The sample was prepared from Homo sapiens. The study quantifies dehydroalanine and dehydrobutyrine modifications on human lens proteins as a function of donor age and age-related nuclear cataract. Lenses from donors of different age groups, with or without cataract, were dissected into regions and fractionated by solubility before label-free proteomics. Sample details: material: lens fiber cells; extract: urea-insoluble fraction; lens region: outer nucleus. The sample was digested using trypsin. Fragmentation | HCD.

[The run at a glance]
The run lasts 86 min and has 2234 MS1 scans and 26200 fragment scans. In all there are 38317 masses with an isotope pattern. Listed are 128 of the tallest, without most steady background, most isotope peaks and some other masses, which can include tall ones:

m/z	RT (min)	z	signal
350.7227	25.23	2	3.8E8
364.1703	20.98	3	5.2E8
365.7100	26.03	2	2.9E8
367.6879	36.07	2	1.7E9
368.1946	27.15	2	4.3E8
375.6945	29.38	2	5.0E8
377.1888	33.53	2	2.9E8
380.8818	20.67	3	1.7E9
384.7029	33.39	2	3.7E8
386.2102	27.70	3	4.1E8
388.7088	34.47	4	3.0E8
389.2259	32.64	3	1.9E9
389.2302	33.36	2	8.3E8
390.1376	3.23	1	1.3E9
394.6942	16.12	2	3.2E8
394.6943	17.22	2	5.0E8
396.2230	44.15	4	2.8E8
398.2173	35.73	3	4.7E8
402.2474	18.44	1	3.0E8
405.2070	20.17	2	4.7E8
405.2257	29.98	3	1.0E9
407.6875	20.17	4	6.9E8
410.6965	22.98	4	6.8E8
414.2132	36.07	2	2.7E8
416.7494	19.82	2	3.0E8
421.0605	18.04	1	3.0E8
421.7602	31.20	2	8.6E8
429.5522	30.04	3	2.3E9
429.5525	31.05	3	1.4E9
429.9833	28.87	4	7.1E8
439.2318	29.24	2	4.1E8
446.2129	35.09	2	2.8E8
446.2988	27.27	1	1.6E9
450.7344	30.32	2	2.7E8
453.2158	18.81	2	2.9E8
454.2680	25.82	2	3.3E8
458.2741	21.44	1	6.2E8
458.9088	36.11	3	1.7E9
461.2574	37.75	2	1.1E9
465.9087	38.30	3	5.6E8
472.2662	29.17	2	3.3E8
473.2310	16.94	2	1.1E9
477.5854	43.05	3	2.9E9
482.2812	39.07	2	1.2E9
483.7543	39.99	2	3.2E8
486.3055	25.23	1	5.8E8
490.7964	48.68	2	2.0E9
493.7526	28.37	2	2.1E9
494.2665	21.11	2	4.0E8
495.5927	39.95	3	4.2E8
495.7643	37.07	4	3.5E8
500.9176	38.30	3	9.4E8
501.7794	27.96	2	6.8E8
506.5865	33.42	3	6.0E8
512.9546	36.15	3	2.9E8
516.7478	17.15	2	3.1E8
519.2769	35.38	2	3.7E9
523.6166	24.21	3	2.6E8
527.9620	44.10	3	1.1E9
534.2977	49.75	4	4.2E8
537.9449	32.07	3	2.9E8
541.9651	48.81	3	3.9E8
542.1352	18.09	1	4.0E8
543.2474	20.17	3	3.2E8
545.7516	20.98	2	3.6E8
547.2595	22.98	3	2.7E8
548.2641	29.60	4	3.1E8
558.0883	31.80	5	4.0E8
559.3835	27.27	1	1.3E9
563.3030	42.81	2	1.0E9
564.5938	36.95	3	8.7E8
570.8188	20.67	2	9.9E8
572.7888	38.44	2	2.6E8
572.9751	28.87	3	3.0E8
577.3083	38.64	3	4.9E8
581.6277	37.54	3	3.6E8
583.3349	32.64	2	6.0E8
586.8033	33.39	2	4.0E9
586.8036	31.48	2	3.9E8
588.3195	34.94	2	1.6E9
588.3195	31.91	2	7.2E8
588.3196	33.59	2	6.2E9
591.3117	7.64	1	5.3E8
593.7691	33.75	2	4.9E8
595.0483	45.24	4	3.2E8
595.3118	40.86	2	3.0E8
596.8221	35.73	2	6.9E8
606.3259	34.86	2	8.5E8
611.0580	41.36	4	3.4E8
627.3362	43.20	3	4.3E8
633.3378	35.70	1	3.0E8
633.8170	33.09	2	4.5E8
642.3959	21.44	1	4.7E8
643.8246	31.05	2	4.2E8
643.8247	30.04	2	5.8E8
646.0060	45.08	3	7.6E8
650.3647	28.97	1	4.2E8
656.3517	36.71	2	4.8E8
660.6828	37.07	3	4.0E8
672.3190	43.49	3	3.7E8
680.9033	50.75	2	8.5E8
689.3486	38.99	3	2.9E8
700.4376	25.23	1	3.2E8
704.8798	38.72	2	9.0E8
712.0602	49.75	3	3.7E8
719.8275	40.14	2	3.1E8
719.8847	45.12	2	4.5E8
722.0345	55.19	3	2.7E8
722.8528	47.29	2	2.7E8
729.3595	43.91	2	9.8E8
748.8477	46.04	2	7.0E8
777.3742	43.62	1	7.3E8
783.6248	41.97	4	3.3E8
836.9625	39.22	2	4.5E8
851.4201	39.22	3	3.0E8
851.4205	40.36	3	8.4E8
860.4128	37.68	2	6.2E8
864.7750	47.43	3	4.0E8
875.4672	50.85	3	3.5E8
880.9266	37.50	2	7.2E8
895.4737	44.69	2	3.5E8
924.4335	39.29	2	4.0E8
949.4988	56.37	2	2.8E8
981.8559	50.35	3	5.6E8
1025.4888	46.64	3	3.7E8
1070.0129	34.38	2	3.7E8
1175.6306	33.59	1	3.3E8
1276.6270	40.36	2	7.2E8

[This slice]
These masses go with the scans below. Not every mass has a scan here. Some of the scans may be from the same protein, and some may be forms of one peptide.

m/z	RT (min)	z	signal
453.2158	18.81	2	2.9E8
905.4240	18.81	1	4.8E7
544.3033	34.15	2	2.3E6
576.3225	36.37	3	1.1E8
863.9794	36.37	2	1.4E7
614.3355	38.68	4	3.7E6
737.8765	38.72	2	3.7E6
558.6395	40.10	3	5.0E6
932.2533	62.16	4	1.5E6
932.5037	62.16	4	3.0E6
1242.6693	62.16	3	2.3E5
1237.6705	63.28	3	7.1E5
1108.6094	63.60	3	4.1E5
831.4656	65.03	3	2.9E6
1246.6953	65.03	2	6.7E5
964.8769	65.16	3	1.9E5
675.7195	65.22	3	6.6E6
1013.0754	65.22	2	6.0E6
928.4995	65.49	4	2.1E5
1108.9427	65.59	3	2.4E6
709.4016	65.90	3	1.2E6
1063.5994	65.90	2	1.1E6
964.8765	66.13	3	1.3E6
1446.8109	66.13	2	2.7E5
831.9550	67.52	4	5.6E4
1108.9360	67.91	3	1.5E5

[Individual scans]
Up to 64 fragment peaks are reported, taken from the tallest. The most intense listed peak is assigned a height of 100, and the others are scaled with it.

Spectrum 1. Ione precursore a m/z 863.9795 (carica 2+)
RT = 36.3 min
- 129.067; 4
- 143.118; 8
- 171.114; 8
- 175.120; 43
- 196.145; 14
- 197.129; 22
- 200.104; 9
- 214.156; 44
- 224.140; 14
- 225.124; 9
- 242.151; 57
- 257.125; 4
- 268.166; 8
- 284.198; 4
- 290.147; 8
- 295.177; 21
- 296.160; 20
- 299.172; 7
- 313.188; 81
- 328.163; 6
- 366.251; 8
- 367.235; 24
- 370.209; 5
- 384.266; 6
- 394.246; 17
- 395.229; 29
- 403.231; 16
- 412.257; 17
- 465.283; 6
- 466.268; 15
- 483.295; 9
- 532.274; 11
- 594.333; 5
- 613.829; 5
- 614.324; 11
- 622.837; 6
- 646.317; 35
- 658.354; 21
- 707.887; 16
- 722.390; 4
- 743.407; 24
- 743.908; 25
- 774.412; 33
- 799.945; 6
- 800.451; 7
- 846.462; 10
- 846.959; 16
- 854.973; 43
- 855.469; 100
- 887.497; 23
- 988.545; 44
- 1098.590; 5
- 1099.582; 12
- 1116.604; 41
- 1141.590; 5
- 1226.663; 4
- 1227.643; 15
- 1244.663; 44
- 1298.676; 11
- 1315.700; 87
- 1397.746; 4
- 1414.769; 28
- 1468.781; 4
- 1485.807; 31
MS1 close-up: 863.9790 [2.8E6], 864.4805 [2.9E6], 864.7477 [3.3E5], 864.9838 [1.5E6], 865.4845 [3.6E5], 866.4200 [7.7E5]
Matched peaks:
  175.120 y1 +R
  290.147 y2 +D
  403.231 y3 +L
  532.274 y4 +E
  646.317 y5 +N
  774.412 y6 +K
  887.497 y7 +L
  988.545 y8 +T
  1116.604 y9 +Q
  1244.663 y10 +Q
  622.837 y10++
  1315.700 y11 +A
  658.354 y11++
  1414.769 y12 +V
  707.887 y12++
  1485.807 y13 +A
  743.407 y13++
  799.945 y14++ +L
  242.151 b2 +QL
  313.188 b3 +A
  412.257 b4 +V
  483.295 b5 +A
  1098.590 y9-H2O
  1099.582 y9-NH3
  1226.663 y10-H2O
  1227.643 y10-NH3
  613.829 y10-H2O++
  614.324 y10-NH3++
  1298.676 y11-NH3
  1397.746 y12-NH3
  1468.781 y13-NH3
  224.140 b2-H2O
  225.124 b2-NH3
  295.177 b3-H2O
  296.160 b3-NH3
  394.246 b4-H2O
  395.229 b4-NH3
  465.283 b5-H2O
  466.268 b5-NH3
  722.390 b7-NH3
  214.156 a2
  854.973 precursor-H2O++
  855.469 precursor-NH3++
  143.118 internal AV-CO
  171.114 internal AV
  200.104 internal AQ
  257.125 internal QQ
  284.198 internal LAV
  299.172 internal VAQ
  328.163 internal AQQ
  370.209 internal AVAQ
  743.908 y13++ 13C
  800.451 y14++ 13C
Possible identities:
1) QLAVAQQTLKNELDR - secure
From: Filensin (BFSP1, Q12934)

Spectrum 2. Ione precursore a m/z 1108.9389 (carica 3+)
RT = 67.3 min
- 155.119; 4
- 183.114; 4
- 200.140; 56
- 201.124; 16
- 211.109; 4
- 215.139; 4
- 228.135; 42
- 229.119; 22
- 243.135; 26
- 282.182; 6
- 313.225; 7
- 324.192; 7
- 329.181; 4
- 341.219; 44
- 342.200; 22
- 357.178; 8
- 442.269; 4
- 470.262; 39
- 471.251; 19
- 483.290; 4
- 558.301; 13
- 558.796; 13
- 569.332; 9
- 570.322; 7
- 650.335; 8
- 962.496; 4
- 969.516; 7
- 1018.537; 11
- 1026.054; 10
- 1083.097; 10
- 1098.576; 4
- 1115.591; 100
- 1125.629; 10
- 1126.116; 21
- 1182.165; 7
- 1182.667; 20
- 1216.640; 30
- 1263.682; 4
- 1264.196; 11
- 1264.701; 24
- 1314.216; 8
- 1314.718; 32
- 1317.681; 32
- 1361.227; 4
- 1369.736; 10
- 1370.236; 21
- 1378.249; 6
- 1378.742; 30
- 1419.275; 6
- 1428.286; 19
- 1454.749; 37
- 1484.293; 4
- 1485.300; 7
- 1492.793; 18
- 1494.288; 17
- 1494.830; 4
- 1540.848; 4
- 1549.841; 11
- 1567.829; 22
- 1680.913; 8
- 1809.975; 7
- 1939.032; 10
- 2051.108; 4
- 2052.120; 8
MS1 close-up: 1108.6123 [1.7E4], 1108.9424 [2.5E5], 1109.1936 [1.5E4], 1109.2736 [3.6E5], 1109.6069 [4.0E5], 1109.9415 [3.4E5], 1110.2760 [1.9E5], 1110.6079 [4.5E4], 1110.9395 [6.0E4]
Matched peaks:
  650.335 y6
  1018.537 y10
  1115.591 y11 +P
  558.301 y11++
  1216.640 y12 +T
  1317.681 y13 +T
  1454.749 y14 +H
  1567.829 y15 +I
  1680.913 y16 +I
  1809.975 y17 +Q[Deamidated]
  969.516 y18++ +Q
  2051.108 y19 +L
  1026.054 y19++
  1126.116 y21++ +SI
  1182.667 y22++ +I
  1264.196 y23++ +Y
  1314.718 y24++ +T
  1378.742 y25++ +Q
  1428.286 y26++ +V
  1492.793 y27++ +E
  228.135 b2 +NL
  341.219 b3 +L
  470.262 b4 +E
  569.332 b5 +V
  1098.576 y11-NH3
  1549.841 y15-H2O
  1369.736 y25-H2O++
  1370.236 y25-NH3++
  1419.275 y26-H2O++
  1484.293 y27-NH3++
  1540.848 y28-NH3++
  211.109 b2-NH3
  324.192 b3-NH3
  200.140 a2
  313.225 a3
  442.269 a4
  183.114 internal IS-H2O
  201.124 internal IS
  215.139 internal LE-CO
  229.119 internal EV
  243.135 internal LE
  329.181 internal VQT
  357.178 internal EVQ
  1264.701 y23++ 13C
  2052.120 y19 13C
Possible identities:
1) NLLEVQTYISILQQ[Deamidated]IIHTTPPASIVTSGMR - favoured
2) NLLEVQTYISILQ[Deamidated]QIIHTTPPASIVTSGMR - outside chance
The peaks do not settle the modification site.
From: Filensin (BFSP1, Q12934)

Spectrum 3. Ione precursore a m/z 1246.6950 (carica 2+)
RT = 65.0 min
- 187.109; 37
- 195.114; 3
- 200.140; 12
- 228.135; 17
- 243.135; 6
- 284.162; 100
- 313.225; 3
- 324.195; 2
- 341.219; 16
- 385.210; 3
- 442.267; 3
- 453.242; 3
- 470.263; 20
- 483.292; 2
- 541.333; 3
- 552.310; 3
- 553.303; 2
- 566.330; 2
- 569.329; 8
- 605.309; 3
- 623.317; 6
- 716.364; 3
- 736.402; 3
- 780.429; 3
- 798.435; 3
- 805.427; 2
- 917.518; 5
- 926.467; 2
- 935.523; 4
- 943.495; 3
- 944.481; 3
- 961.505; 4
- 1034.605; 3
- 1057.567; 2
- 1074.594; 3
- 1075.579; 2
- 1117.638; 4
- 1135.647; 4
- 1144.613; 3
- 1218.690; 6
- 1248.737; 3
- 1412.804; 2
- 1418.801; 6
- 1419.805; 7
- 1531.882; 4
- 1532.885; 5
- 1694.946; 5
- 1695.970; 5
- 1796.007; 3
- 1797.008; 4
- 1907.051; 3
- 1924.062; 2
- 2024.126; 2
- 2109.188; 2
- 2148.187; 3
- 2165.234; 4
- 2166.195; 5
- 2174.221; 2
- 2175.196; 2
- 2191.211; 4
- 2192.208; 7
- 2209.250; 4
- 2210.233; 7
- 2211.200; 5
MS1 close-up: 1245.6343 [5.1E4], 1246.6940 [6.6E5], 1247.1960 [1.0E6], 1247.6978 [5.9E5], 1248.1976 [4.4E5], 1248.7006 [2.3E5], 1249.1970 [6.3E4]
Matched peaks:
  187.109 y2 +PA
  284.162 y3 +P
  385.210 y4 +T
  623.317 y6 +HT
  736.402 y7 +I
  1218.690 y11
  1418.801 y13 +SI
  1531.882 y14 +I
  1694.946 y15 +Y
  1796.007 y16 +T
  1924.062 y17 +Q
  228.135 b2 +NL
  341.219 b3 +L
  470.263 b4 +E
  569.329 b5 +V
  798.435 b7 +QT
  961.505 b8 +Y
  1074.594 b9 +I
  2209.250 b19
  605.309 y6-H2O
  1907.051 y17-NH3
  324.195 b3-NH3
  453.242 b4-NH3
  552.310 b5-NH3
  780.429 b7-H2O
  943.495 b8-H2O
  944.481 b8-NH3
  1057.567 b9-NH3
  2191.211 b19-H2O
  2192.208 b19-NH3
  200.140 a2
  313.225 a3
  442.267 a4
  541.333 a5
  195.114 internal PP
  243.135 internal LE
  483.292 internal ILQQ
  1419.805 y13 13C
  1532.885 y14 13C
  1797.008 y16 13C
Possible identities:
1) NLLEVQTYISILQQIIHTTPPA - secure
From: Filensin (BFSP1, Q12934)

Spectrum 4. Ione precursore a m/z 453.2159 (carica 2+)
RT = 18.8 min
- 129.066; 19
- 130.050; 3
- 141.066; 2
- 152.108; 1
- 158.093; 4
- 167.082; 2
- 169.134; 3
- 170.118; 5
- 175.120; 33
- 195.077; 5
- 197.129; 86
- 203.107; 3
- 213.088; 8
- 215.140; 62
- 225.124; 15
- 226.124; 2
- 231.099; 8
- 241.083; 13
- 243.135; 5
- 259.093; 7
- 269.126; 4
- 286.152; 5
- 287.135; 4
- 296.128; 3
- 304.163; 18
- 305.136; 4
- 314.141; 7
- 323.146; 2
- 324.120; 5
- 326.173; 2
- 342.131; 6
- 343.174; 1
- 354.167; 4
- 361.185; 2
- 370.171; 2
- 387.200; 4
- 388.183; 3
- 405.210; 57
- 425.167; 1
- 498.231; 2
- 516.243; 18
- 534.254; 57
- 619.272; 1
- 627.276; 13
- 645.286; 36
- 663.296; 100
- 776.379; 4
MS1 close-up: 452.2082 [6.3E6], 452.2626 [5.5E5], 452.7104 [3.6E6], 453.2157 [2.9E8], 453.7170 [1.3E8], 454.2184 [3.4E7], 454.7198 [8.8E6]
Matched peaks:
  175.120 y1 +R
  304.163 y2 +E
  405.210 y3 +T
  534.254 y4 +E
  663.296 y5 +E
  776.379 y6 +I
  243.135 b2 +EI
  158.093 y1-NH3
  286.152 y2-H2O
  287.135 y2-NH3
  387.200 y3-H2O
  388.183 y3-NH3
  516.243 y4-H2O
  645.286 y5-H2O
  323.146 y5-H2O++
  225.124 b2-H2O
  354.167 b3-H2O
  215.140 a2
  213.088 internal ET-H2O
  231.099 internal ET
  241.083 internal EE-H2O
  259.093 internal EE
Possible identities:
1) EIEETER - secure
From: Filensin (BFSP1, Q12934)

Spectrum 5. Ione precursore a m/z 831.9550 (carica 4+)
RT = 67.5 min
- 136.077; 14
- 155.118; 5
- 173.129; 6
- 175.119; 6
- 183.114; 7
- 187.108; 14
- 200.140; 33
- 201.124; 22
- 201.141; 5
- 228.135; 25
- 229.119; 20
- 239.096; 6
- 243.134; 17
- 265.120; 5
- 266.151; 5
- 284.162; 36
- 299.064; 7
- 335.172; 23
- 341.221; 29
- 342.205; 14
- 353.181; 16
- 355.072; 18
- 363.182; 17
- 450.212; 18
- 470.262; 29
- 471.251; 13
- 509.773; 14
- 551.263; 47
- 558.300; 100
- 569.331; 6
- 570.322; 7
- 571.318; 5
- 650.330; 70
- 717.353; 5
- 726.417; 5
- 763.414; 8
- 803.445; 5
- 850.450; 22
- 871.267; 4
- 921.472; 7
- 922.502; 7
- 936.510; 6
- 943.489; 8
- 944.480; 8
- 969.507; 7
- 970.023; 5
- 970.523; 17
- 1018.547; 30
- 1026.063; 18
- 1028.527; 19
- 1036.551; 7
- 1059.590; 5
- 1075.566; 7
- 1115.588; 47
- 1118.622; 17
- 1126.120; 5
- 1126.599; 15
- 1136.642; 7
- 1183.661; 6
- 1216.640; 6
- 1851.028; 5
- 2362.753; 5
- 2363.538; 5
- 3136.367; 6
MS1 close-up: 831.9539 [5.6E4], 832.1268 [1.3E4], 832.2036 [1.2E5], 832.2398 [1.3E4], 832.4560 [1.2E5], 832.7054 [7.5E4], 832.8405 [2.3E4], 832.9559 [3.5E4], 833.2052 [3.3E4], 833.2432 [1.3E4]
Matched peaks:
  175.119 y1 +R
  363.182 y3 +GM
  450.212 y4 +S
  551.263 y5 +T
  650.330 y6 +V
  763.414 y7 +I
  850.450 y8 +S
  921.472 y9 +A
  1018.547 y10 +P
  509.773 y10++
  1115.588 y11 +P
  558.300 y11++
  1216.640 y12 +T
  969.507 y18++
  1026.063 y19++ +L
  1126.120 y21++ +SI
  803.445 y29++++
  228.135 b2 +NL
  341.221 b3 +L
  470.262 b4 +E
  569.331 b5 +V
  943.489 b8-H2O
  944.480 b8-NH3
  200.140 a2
  173.129 internal IS-CO
  183.114 internal IS-H2O
  201.124 internal IS
  229.119 internal EV
  243.134 internal LE
  265.120 internal TY
  266.151 internal PPA
  342.205 internal LEV
  353.181 internal PPAS
  136.077 imm. Y
Possible identities:
1) NLLEVQTYISILQ[Deamidated]QIIHTTPPASIVTSGMR - uncertain
2) NLLEVQTYISILQQ[Deamidated]IIHTTPPASIVTSGMR - uncertain
The peaks do not settle the modification site.
From: Filensin (BFSP1, Q12934)

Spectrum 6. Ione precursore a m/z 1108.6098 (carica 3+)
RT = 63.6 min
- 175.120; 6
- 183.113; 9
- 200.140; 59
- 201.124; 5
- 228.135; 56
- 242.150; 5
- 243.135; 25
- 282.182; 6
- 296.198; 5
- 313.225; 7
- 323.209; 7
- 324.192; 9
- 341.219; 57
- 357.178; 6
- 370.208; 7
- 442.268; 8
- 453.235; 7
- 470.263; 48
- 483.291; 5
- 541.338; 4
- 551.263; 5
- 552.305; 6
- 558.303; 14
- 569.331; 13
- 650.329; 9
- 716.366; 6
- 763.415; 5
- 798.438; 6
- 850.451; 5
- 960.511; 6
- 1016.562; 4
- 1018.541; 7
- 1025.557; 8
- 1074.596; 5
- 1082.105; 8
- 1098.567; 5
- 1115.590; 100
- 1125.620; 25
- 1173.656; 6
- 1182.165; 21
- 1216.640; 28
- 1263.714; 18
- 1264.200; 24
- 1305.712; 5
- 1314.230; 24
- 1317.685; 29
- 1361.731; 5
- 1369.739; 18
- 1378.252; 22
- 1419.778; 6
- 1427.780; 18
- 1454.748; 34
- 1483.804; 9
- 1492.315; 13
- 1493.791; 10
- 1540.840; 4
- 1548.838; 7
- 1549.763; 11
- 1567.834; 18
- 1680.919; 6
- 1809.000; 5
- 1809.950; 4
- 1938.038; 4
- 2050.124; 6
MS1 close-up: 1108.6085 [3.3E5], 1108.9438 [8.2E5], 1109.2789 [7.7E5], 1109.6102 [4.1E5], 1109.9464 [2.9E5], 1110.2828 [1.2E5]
Against scan 3, the neutral mass is about 831.43 Da heavier. The peaks in common include that scan's b2, b3, b4, b5, b7 and b9. Shifted by that mass: that scan's y2 to 1018.541 (y10 here), y3 to 1115.590 (y11 here), y4 to 1216.640 (y12 here), y6 to 1454.748 (y14 here), y7 to 1567.834 (y15 here).
Matched peaks:
  175.120 y1 +R
  551.263 y5
  650.329 y6 +V
  763.415 y7 +I
  850.451 y8 +S
  1018.541 y10 +PA
  1115.590 y11 +P
  558.303 y11++
  1216.640 y12 +T
  1317.685 y13 +T
  1454.748 y14 +H
  1567.834 y15 +I
  1680.919 y16 +I
  2050.124 y19 +LQQ
  1025.557 y19++
  1082.105 y20++ +I
  1125.620 y21++ +S
  1182.165 y22++ +I
  1314.230 y24++ +TY
  1378.252 y25++ +Q
  1427.780 y26++ +V
  1492.315 y27++ +E
  1548.838 y28++ +L
  228.135 b2 +NL
  341.219 b3 +L
  470.263 b4 +E
  569.331 b5 +V
  798.438 b7 +QT
  1074.596 b9 +YI
  1098.567 y11-NH3
  960.511 y18-NH3++
  1016.562 y19-H2O++
  1173.656 y22-NH3++
  1305.712 y24-NH3++
  1369.739 y25-NH3++
  1483.804 y27-NH3++
  323.209 b3-H2O
  324.192 b3-NH3
  453.235 b4-NH3
  552.305 b5-NH3
  200.140 a2
  313.225 a3
  442.268 a4
  541.338 a5
  183.113 internal IS-H2O
  201.124 internal IS
  242.150 internal LQ
  243.135 internal LE
  357.178 internal EVQ
  370.208 internal LQQ
Possible identities:
1) NLLEVQTYISILQQIIHTTPPASIVTSGMR - secure
From: Filensin (BFSP1, Q12934)

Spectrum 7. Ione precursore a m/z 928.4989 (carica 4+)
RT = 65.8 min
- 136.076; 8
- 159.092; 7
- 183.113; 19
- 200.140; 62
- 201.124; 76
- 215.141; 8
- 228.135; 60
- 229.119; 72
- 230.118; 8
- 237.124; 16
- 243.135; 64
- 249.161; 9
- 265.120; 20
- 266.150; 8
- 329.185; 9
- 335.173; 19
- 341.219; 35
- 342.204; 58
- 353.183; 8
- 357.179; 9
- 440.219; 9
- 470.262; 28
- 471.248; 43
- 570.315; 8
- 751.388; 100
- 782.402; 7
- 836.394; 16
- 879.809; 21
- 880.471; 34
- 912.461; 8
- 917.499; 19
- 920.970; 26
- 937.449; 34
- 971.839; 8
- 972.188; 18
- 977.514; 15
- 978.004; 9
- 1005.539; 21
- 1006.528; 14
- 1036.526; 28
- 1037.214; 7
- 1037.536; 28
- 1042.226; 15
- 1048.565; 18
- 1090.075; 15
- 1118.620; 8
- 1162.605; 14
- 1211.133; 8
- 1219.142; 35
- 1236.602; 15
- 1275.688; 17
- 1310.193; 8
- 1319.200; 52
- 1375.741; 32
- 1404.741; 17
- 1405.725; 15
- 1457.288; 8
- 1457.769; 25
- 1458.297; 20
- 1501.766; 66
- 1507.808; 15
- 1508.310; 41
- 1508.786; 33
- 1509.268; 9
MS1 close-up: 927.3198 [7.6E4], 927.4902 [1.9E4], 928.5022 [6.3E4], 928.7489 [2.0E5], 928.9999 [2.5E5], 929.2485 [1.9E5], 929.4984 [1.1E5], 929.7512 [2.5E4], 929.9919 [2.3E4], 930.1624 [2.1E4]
Against scan 6, this peptide measures about 387.16 Da heavier. Recurring here: that scan's b2, b3 and b4. Moved by the same mass, divided by the ion's charge: that scan's y19++ to 1219.142 (y22++ here), y20++ to 1275.688 (y23++ here), y21++ to 1319.200 (y24++ here), y22++ to 1375.741 (y25++ here), y24++ to 1507.808 (y27++ here).
Matched peaks:
  836.394 y7
  937.449 y8 +T
  1036.526 y9 +V
  1404.741 y13
  1501.766 y14 +P
  751.388 y14++
  920.970 y17++ +HTT
  977.514 y18++ +I
  1162.605 y21++ +Q[Deamidated]QI
  1219.142 y22++ +L
  1275.688 y23++ +I
  1319.200 y24++ +S
  879.809 y24+++
  1375.741 y25++ +I
  917.499 y25+++
  1457.288 y26++ +Y
  971.839 y26+++
  1507.808 y27++ +T
  1005.539 y27+++
  228.135 b2 +NL
  341.219 b3 +L
  470.262 b4 +E
  912.461 y17-NH3++
  1310.193 y24-H2O++
  200.140 a2
  183.113 internal IS-H2O
  201.124 internal IS
  215.141 internal LE-CO
  229.119 internal EV
  237.124 internal TY-CO
  243.135 internal LE
  265.120 internal TY
  266.150 internal PPA
  329.185 internal VQT
  342.204 internal LEV
  353.183 internal PPAS
  357.179 internal EVQ
  136.076 imm. Y
  1037.536 y9 13C
  1508.310 y27++ 13C
Possible identities:
1) NLLEVQTYISILQ[Deamidated]QIIHTTPPASIVTSGMREEK - uncertain
2) NLLEVQTYISILQQ[Deamidated]IIHTTPPASIVTSGMREEK - uncertain
The peaks do not settle the modification site.
From: Filensin (BFSP1, Q12934)

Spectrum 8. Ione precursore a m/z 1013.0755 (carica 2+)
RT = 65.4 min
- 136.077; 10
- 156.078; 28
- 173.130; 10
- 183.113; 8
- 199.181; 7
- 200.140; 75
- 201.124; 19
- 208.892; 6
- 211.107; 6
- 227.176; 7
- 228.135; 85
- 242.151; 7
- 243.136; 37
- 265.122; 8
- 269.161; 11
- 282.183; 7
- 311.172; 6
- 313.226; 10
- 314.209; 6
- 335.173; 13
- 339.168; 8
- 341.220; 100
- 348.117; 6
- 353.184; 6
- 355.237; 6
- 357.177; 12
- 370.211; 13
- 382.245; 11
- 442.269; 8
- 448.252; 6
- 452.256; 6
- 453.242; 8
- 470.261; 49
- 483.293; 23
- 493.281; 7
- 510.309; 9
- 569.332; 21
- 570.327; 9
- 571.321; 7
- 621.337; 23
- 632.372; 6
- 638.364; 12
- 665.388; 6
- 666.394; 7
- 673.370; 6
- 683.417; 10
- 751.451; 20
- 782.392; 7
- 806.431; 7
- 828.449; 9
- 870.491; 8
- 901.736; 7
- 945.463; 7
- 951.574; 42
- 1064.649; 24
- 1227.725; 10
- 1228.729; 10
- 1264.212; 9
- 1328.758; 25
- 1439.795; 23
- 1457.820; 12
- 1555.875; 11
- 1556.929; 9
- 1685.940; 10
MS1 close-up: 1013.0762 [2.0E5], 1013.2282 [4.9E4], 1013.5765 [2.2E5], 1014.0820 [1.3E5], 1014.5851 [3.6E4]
Compared with scan 3, this peptide measures about 467.24 Da lighter. The peaks in common include scan 3's b2, b3, b4 and b5. Shifted by that mass: that scan's y6 to 156.078 (y1 here), y7 to 269.161 (y2 here), y11 to 751.451 (y6 here), y13 to 951.574 (y8 here), y14 to 1064.649 (y9 here).
Matched peaks:
  156.078 y1 +H
  269.161 y2 +I
  382.245 y3 +I
  510.309 y4 +Q
  638.364 y5 +Q
  751.451 y6 +L
  951.574 y8 +SI
  1064.649 y9 +I
  1227.725 y10 +Y
  1328.758 y11 +T
  1555.875 y13 +VQ
  228.135 b2 +NL
  341.220 b3 +L
  470.261 b4 +E
  569.332 b5 +V
  493.281 y4-NH3
  621.337 y5-NH3
  1439.795 y12-NH3
  211.107 b2-NH3
  452.256 b4-H2O
  453.242 b4-NH3
  200.140 a2
  313.226 a3
  442.269 a4
  173.130 internal IS-CO
  183.113 internal IS-H2O
  199.181 internal LL-CO
  201.124 internal IS
  227.176 internal LL
  242.151 internal LQ
  243.136 internal LE
  265.122 internal TY
  314.209 internal ISI
  339.168 internal EVQ-H2O
  355.237 internal ILQ
  357.177 internal EVQ
  370.211 internal LQQ
  483.293 internal ILQQ
  136.077 imm. Y
  1228.729 y10 13C
Possible identities:
1) NLLEVQTYISILQQIIH - secure
From: Filensin (BFSP1, Q12934)

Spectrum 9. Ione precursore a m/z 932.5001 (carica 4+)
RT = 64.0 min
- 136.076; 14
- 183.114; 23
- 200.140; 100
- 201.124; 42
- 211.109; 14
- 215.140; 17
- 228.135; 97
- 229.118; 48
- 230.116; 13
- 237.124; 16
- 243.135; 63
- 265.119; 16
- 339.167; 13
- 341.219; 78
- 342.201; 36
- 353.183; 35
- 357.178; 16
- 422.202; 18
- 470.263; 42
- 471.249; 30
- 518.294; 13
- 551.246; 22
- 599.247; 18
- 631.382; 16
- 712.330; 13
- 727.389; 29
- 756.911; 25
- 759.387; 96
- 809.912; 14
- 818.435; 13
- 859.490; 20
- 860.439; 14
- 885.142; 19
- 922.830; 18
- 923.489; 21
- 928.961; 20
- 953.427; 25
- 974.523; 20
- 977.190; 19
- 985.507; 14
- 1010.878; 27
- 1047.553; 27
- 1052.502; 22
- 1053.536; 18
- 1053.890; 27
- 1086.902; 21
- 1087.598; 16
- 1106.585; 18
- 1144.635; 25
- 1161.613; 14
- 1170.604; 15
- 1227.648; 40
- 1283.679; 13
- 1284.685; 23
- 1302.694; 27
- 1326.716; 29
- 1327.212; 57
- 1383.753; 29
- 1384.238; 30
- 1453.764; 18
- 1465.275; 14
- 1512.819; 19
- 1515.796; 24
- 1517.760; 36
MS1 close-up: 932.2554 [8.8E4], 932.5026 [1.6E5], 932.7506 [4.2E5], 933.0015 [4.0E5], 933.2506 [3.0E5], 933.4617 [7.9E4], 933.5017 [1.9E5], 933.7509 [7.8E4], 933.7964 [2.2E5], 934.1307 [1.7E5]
Against scan 6, the neutral mass is about 403.16 Da heavier. Recurring here: scan 6's b2, b3 and b4. Moved by the same mass, divided by the ion's charge: scan 6's y20++ to 1283.679 (y23++ here), y21++ to 1327.212 (y24++ here), y22++ to 1383.753 (y25++ here), y24++ to 1515.796 (y27++ here).
Matched peaks:
  953.427 y8
  1052.502 y9 +V
  1517.760 y14
  759.387 y14++
  809.912 y15++ +T
  860.439 y16++ +T
  928.961 y17++ +H
  985.507 y18++ +I
  1106.585 y20++ +Q[Deamidated]I
  1170.604 y21++ +Q
  818.435 y22+++ +L
  1283.679 y23++ +I
  1327.212 y24++ +S
  885.142 y24+++
  1383.753 y25++ +I
  922.830 y25+++
  1465.275 y26++ +Y
  977.190 y26+++
  1515.796 y27++ +T
  1010.878 y27+++
  1053.536 y28+++ +Q
  228.135 b2 +NL
  341.219 b3 +L
  470.263 b4 +E
  1161.613 b10
  1453.764 y14-CH4SO
  727.389 y14-CH4SO++
  211.109 b2-NH3
  200.140 a2
  183.114 internal IS-H2O
  201.124 internal IS
  215.140 internal LE-CO
  229.118 internal EV
  230.116 internal QT
  237.124 internal TY-CO
  243.135 internal LE
  265.119 internal TY
  339.167 internal EVQ-H2O
  342.201 internal LEV
  353.183 internal PPAS
  357.178 internal EVQ
  136.076 imm. Y
Possible identities:
1) NLLEVQTYISILQQ[Deamidated]IIHTTPPASIVTSGM[Oxidation]REEK - favoured
2) NLLEVQTYISILQ[Deamidated]QIIHTTPPASIVTSGM[Oxidation]REEK - outside chance
The peaks do not settle the modification site.
From: Filensin (BFSP1, Q12934)

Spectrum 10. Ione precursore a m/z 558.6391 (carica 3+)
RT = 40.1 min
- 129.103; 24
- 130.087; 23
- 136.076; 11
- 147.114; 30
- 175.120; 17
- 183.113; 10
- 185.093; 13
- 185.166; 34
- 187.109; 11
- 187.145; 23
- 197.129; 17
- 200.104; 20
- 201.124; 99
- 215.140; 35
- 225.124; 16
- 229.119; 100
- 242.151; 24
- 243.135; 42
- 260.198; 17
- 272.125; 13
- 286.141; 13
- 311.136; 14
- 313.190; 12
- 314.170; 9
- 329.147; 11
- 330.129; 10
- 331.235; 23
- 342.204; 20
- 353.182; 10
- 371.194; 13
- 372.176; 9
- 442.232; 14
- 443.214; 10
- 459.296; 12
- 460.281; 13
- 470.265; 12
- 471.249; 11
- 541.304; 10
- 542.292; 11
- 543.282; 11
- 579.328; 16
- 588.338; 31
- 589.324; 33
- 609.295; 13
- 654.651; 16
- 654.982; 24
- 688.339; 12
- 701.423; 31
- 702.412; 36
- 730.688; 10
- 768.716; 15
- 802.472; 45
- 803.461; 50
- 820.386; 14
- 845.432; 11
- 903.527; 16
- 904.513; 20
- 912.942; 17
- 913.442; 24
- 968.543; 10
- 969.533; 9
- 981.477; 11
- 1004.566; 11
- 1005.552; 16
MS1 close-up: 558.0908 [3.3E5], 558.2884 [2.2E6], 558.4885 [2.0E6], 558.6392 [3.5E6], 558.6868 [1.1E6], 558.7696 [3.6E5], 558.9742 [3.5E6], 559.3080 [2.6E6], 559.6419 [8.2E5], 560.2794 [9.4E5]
Matched peaks:
  147.114 y1 +K
  260.198 y2 +I
  331.235 y3 +A
  459.296 y4 +Q
  588.338 y5 +E
  701.423 y6 +L
  802.472 y7 +T
  903.527 y8 +T
  1004.566 y9 +T
  229.119 b2 +VE
  342.204 b3 +L
  470.265 b4 +Q
  541.304 b5 +A
  129.103 y1-H2O
  130.087 y1-NH3
  201.124 a2
  313.190 internal LQA
  329.147 internal QAQ[Deamidated]
  353.182 internal ELQ-H2O
  371.194 internal ELQ
  442.232 internal ELQA
Possible identities:
1) VELQAQ[Deamidated]TTTLEQAIK - uncertain
2) VELQ[Deamidated]AQTTTLEQAIK - outside chance
3) VELQAQTTTLEQ[Deamidated]AIK - outside chance
The peaks do not settle the modification site.
From: Filensin (BFSP1, Q12934)

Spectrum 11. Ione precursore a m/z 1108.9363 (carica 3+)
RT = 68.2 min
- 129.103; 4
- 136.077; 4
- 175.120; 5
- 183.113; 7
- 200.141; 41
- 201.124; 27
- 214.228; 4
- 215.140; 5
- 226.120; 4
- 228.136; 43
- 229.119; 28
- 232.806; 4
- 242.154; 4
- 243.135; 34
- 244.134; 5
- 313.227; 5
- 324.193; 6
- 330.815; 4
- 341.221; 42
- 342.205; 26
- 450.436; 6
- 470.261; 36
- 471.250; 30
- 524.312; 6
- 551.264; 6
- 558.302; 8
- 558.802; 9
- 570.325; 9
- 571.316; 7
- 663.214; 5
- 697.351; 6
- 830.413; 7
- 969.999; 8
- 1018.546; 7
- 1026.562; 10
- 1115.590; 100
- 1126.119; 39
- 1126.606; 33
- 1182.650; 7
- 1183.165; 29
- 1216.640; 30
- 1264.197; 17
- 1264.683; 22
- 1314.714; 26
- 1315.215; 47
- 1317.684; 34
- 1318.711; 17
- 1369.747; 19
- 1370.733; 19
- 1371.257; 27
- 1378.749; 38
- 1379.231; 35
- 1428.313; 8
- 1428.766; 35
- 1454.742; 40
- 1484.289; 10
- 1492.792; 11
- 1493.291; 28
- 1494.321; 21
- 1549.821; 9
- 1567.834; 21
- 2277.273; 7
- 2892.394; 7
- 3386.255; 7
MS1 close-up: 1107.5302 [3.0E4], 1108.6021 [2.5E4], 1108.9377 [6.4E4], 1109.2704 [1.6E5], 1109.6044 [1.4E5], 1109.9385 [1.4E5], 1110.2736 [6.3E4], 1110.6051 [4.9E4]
Relative to scan 6, this peptide measures about 0.98 Da heavier. The peaks in common include that scan's y5, y10, y11, y11++, y12, y13, y14 and y15. Moved by the same mass, divided by the ion's charge: scan 6's y21++ to 1126.119, y22++ to 1182.650, y24++ to 1314.714, y25++ to 1378.749, y27++ to 1492.792.
Matched peaks:
  175.120 y1 +R
  551.264 y5
  1018.546 y10
  1115.590 y11 +P
  558.302 y11++
  1216.640 y12 +T
  1317.684 y13 +T
  1454.742 y14 +H
  1567.834 y15 +I
  1126.119 y21++
  1182.650 y22++ +I
  1264.197 y23++ +Y
  1314.714 y24++ +T
  1378.749 y25++ +Q
  1492.792 y27++ +EV
  228.136 b2 +NL
  341.221 b3 +L
  470.261 b4 +E
  1549.821 y15-H2O
  1369.747 y25-H2O++
  1484.289 y27-NH3++
  324.193 b3-NH3
  200.141 a2
  313.227 a3
  183.113 internal IS-H2O
  201.124 internal IS
  215.140 internal LE-CO
  229.119 internal EV
  242.154 internal QI
  243.135 internal LE
  342.205 internal LEV
  136.077 imm. Y
  558.802 y11++ 13C
  1315.215 y24++ 13C
  1493.291 y27++ 13C
Possible identities:
1) NLLEVQTYISILQ[Deamidated]QIIHTTPPASIVTSGMR - uncertain
2) NLLEVQTYISILQQ[Deamidated]IIHTTPPASIVTSGMR - uncertain
The peaks do not settle the modification site.
From: Filensin (BFSP1, Q12934)

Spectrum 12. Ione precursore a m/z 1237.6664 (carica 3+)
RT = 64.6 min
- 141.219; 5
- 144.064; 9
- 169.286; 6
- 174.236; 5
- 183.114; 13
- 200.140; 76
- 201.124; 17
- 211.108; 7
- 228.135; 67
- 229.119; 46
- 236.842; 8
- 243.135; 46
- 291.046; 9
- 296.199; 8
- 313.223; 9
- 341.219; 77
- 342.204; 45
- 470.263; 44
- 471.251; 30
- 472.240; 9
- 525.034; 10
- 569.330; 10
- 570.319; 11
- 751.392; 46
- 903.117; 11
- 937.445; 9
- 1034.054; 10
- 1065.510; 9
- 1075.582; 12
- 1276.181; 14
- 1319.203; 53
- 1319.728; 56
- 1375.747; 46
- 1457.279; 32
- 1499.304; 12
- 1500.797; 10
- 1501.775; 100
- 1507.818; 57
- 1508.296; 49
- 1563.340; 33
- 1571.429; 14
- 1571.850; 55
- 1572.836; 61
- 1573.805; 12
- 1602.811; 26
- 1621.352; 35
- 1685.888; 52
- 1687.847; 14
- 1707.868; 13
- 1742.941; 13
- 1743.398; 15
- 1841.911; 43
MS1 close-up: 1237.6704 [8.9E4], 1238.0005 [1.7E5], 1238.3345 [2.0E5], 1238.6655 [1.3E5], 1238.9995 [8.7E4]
Matched peaks:
  937.445 y8
  1501.775 y14
  751.392 y14++
  1602.811 y15 +T
  1034.054 y19++
  1319.203 y24++
  1375.747 y25++ +I
  1457.279 y26++ +Y
  1685.888 y30++
  228.135 b2 +NL
  341.219 b3 +L
  470.263 b4 +E
  569.330 b5 +V
  211.108 b2-NH3
  200.140 a2
  313.223 a3
  183.114 internal IS-H2O
  201.124 internal IS
  229.119 internal EV
  243.135 internal LE
  342.204 internal LEV
Possible identities:
1) NLLEVQTYISILQQ[Deamidated]IIHTTPPASIVTSGMREEK - uncertain
2) NLLEVQTYISILQ[Deamidated]QIIHTTPPASIVTSGMREEK - outside chance
The peaks do not settle the modification site.
From: Filensin (BFSP1, Q12934), if the peptide is right

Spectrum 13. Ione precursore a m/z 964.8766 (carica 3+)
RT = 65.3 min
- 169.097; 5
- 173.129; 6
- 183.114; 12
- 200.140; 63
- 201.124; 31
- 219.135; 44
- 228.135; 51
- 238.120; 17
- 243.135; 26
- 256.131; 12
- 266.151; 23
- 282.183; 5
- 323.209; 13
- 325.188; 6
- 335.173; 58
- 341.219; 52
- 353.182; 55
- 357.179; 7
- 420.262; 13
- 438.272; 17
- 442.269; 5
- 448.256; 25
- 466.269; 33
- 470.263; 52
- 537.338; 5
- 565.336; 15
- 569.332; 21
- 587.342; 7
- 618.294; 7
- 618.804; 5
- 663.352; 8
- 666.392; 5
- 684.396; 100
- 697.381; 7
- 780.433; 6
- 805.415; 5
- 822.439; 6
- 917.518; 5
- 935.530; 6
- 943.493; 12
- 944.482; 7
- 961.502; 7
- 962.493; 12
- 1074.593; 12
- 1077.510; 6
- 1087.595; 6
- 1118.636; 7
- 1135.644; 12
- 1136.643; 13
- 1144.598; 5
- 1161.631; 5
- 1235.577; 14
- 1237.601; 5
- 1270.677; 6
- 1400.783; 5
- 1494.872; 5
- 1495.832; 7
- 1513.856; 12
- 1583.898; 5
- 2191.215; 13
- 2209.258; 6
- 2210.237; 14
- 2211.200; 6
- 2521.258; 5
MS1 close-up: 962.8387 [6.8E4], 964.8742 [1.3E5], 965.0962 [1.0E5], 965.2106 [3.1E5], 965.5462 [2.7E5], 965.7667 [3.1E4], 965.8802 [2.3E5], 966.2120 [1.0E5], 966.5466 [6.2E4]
Relative to scan 3, the neutral mass is about 400.23 Da heavier. Recurring here: that scan's b2, b3, b4, b5, b8, b9 and b19. Shifted by that mass: scan 3's y2 to 587.342 (y6 here), y3 to 684.396 (y7 here), y7 to 1136.643 (y11 here).
Matched peaks:
  219.135 y2 +VT
  587.342 y6
  684.396 y7 +P
  1136.643 y11
  228.135 b2 +NL
  341.219 b3 +L
  470.263 b4 +E
  569.332 b5 +V
  961.502 b8 +QTY
  1074.593 b9 +I
  1161.631 b10 +S
  2209.258 b19
  201.124 y2-H2O
  666.392 y7-H2O
  1118.636 y11-H2O
  323.209 b3-H2O
  780.433 b7-H2O
  943.493 b8-H2O
  944.482 b8-NH3
  1144.598 b10-NH3
  2191.215 b19-H2O
  200.140 a2
  442.269 a4
  169.097 internal PA
  238.120 internal PAS-H2O
  243.135 internal LE
  256.131 internal PAS
  266.151 internal PPA
  353.182 internal PPAS
  357.179 internal EVQ
  466.269 internal PPASI
  565.336 internal PPASIV
Possible identities:
1) NLLEVQTYISILQQIIHTTPPASIVT - probable
From: Filensin (BFSP1, Q12934)

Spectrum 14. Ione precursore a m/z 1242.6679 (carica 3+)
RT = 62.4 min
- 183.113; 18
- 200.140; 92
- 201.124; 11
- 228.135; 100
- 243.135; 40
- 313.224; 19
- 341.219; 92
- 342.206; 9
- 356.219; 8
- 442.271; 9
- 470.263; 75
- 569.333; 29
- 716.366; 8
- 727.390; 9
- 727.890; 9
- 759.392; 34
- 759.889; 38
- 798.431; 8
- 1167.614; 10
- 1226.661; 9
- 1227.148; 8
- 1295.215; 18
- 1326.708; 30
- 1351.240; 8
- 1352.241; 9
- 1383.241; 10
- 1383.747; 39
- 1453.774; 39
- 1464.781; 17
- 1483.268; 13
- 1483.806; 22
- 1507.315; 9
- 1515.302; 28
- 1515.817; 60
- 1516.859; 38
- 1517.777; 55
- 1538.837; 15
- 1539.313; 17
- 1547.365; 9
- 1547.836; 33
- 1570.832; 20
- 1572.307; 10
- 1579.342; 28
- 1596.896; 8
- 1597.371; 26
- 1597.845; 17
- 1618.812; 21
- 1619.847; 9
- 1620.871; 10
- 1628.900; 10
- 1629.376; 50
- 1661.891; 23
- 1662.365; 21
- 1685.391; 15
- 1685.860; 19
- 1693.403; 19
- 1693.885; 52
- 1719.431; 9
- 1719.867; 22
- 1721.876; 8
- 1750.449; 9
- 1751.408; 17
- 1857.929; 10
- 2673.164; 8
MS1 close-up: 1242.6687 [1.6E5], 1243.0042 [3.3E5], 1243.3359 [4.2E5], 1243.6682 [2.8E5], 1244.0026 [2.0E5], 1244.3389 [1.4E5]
Compared with scan 6, the neutral mass is about 402.17 Da heavier. Shared peaks include that scan's b2, b3, b4, b5 and b7. Shifted by that mass, divided by the ion's charge: scan 6's y11 to 1517.777 (y14 here), y11++ to 759.392 (y14++ here), y12 to 1618.812 (y15 here), y13 to 1719.867 (y16 here), y19++ to 1226.661 (y22++ here).
Matched peaks:
  1517.777 y14
  759.392 y14++
  1618.812 y15 +T
  1719.867 y16 +T
  1226.661 y22++
  1326.708 y24++ +SI
  1383.241 y25++ +I
  1464.781 y26++ +Y
  1515.302 y27++ +T
  1579.342 y28++ +Q
  1693.403 y30++ +EV
  228.135 b2 +NL
  341.219 b3 +L
  470.263 b4 +E
  569.333 b5 +V
  798.431 b7 +QT
  1453.774 y14-CH4SO
  727.390 y14-CH4SO++
  1570.832 y28-NH3++
  1619.847 y29-H2O++
  200.140 a2
  313.224 a3
  442.271 a4
  183.113 internal IS-H2O
  201.124 internal IS
  243.135 internal LE
  342.206 internal LEV
  356.219 internal LLE
  727.890 y14-CH4SO++ 13C
  759.889 y14++ 13C
  1515.817 y27++ 13C
Possible identities:
1) NLLEVQTYISILQQIIHTTPPASIVTSGM[Oxidation]REEK - probable
From: Filensin (BFSP1, Q12934)

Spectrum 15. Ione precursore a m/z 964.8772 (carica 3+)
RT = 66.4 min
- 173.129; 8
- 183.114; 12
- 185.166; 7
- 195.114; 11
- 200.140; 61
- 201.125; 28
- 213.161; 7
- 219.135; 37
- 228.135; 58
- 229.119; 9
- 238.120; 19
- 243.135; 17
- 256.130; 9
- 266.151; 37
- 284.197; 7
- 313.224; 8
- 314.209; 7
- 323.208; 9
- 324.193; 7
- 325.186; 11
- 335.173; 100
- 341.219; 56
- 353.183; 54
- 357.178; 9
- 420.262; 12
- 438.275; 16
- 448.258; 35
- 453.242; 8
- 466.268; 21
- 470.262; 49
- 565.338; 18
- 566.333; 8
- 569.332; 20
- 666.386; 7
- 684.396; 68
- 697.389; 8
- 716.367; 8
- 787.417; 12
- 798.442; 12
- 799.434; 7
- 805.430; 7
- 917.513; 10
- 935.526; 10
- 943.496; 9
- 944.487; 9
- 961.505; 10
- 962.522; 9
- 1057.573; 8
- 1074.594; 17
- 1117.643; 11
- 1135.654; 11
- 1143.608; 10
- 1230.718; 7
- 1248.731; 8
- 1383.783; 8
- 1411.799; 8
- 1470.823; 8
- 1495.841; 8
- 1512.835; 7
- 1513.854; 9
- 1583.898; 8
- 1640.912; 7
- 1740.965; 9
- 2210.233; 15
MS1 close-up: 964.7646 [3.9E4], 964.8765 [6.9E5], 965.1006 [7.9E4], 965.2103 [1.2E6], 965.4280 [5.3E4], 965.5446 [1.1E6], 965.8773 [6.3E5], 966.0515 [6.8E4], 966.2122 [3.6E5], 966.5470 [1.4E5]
The same precursor as scan 13. Shared peaks include scan 13's b2, b3, b4, b5, b8, b9, y2 and y7.
Matched peaks:
  219.135 y2 +VT
  684.396 y7
  228.135 b2 +NL
  341.219 b3 +L
  470.262 b4 +E
  569.332 b5 +V
  697.389 b6 +Q
  798.442 b7 +T
  961.505 b8 +Y
  1074.594 b9 +I
  201.125 y2-H2O
  314.209 y3-H2O
  666.386 y7-H2O
  323.208 b3-H2O
  324.193 b3-NH3
  943.496 b8-H2O
  1143.608 b10-H2O
  200.140 a2
  313.224 a3
  185.166 internal IV-CO
  195.114 internal PP
  213.161 internal IV
  229.119 internal EV
  238.120 internal PAS-H2O
  243.135 internal LE
  256.130 internal PAS
  266.151 internal PPA
  353.183 internal PPAS
  357.178 internal EVQ
  466.268 internal PPASI
  565.338 internal PPASIV
Possible identities:
1) NLLEVQTYISILQQIIHTTPPASIVT - probable
From: Filensin (BFSP1, Q12934)

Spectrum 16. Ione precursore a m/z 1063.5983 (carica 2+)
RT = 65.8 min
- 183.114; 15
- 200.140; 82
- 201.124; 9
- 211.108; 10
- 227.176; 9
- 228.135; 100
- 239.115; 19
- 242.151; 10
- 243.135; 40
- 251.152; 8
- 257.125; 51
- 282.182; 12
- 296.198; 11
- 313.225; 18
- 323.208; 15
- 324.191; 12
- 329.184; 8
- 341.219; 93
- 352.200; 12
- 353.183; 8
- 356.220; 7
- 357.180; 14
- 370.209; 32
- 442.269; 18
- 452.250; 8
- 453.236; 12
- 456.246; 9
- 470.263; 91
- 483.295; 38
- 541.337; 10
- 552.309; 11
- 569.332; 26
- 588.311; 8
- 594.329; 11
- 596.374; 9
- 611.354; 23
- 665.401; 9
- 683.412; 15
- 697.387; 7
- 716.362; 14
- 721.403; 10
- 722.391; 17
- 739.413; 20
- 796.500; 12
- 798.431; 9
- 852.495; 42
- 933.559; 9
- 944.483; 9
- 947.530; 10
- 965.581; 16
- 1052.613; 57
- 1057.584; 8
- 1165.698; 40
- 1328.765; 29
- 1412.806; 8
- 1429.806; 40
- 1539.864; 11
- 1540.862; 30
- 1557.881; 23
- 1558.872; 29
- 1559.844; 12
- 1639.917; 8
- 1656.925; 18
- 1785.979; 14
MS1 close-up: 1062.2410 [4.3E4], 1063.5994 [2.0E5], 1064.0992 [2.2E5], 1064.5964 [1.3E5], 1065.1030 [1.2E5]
Compared with scan 8, this peptide measures about 101.05 Da heavier. Recurring here: that scan's b2, b3, b4 and b5. Shifted by that mass: scan 8's y1 to 257.125 (y2 here), y2 to 370.209 (y3 here), y3 to 483.295 (y4 here), y4 to 611.354 (y5 here), y5 to 739.413 (y6 here).
Matched peaks:
  257.125 y2 +HT
  370.209 y3 +I
  483.295 y4 +I
  611.354 y5 +Q
  739.413 y6 +Q
  852.495 y7 +L
  965.581 y8 +I
  1052.613 y9 +S
  1165.698 y10 +I
  1328.765 y11 +Y
  1429.806 y12 +T
  1557.881 y13 +Q
  1656.925 y14 +V
  1785.979 y15 +E
  228.135 b2 +NL
  341.219 b3 +L
  470.263 b4 +E
  569.332 b5 +V
  697.387 b6 +Q
  798.431 b7 +T
  239.115 y2-H2O
  352.200 y3-H2O
  594.329 y5-NH3
  721.403 y6-H2O
  722.391 y6-NH3
  1539.864 y13-H2O
  1639.917 y14-NH3
  211.108 b2-NH3
  323.208 b3-H2O
  324.191 b3-NH3
  452.250 b4-H2O
  453.236 b4-NH3
  552.309 b5-NH3
  944.483 b8-NH3
  200.140 a2
  313.225 a3
  442.269 a4
  541.337 a5
  183.114 internal IS-H2O
  201.124 internal IS
  227.176 internal LL
  242.151 internal LQ
  243.135 internal LE
  251.152 internal IH
  329.184 internal VQT
  356.220 internal LLE
  357.180 internal EVQ
  1558.872 y13 13C
Possible identities:
1) NLLEVQTYISILQQIIHT - secure
From: Filensin (BFSP1, Q12934)

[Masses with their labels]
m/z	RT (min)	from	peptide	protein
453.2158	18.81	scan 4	EIEETER	BFSP1
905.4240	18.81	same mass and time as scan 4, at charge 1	EIEETER	BFSP1
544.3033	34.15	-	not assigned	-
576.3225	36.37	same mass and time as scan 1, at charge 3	QLAVAQQTLKNELDR	BFSP1
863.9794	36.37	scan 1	QLAVAQQTLKNELDR	BFSP1
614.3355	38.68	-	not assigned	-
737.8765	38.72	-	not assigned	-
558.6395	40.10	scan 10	VELQAQ[Deamidated]TTTLEQAIK (site uncertain)	BFSP1
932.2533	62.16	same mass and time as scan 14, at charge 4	NLLEVQTYISILQQIIHTTPPASIVTSGM[Oxidation]REEK	BFSP1
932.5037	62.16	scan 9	NLLEVQTYISILQQ[Deamidated]IIHTTPPASIVTSGM[Oxidation]REEK (site uncertain)	BFSP1
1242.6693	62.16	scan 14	NLLEVQTYISILQQIIHTTPPASIVTSGM[Oxidation]REEK	BFSP1
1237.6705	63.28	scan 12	NLLEVQTYISILQQ[Deamidated]IIHTTPPASIVTSGMREEK (only a guess)	BFSP1, if the peptide is right
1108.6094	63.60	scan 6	NLLEVQTYISILQQIIHTTPPASIVTSGMR	BFSP1
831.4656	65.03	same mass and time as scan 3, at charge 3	NLLEVQTYISILQQIIHTTPPA	BFSP1
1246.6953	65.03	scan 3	NLLEVQTYISILQQIIHTTPPA	BFSP1
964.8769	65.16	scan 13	NLLEVQTYISILQQIIHTTPPASIVT	BFSP1
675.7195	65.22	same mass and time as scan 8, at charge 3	NLLEVQTYISILQQIIH	BFSP1
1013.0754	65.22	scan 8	NLLEVQTYISILQQIIH	BFSP1
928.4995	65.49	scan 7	NLLEVQTYISILQ[Deamidated]QIIHTTPPASIVTSGMREEK (site uncertain)	BFSP1
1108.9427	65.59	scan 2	NLLEVQTYISILQQ[Deamidated]IIHTTPPASIVTSGMR (site uncertain)	BFSP1
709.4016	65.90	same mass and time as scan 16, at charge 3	NLLEVQTYISILQQIIHT	BFSP1
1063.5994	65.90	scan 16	NLLEVQTYISILQQIIHT	BFSP1
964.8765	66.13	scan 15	NLLEVQTYISILQQIIHTTPPASIVT	BFSP1
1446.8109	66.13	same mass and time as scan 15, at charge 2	NLLEVQTYISILQQIIHTTPPASIVT	BFSP1
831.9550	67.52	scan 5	NLLEVQTYISILQ[Deamidated]QIIHTTPPASIVTSGMR (site uncertain)	BFSP1
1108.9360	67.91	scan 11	NLLEVQTYISILQ[Deamidated]QIIHTTPPASIVTSGMR (site uncertain)	BFSP1

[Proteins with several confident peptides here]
- Scans 1, 2, 3, 4, 5, 6, 7, 8, 9, 10, 11, 13, 14, 15 and 16: 9 peptides of Filensin (BFSP1, Q12934). These scans cover residues 179-211, 240-254, 277-283 and 294-308 of its 665 residues. Scan 12 may belong here too.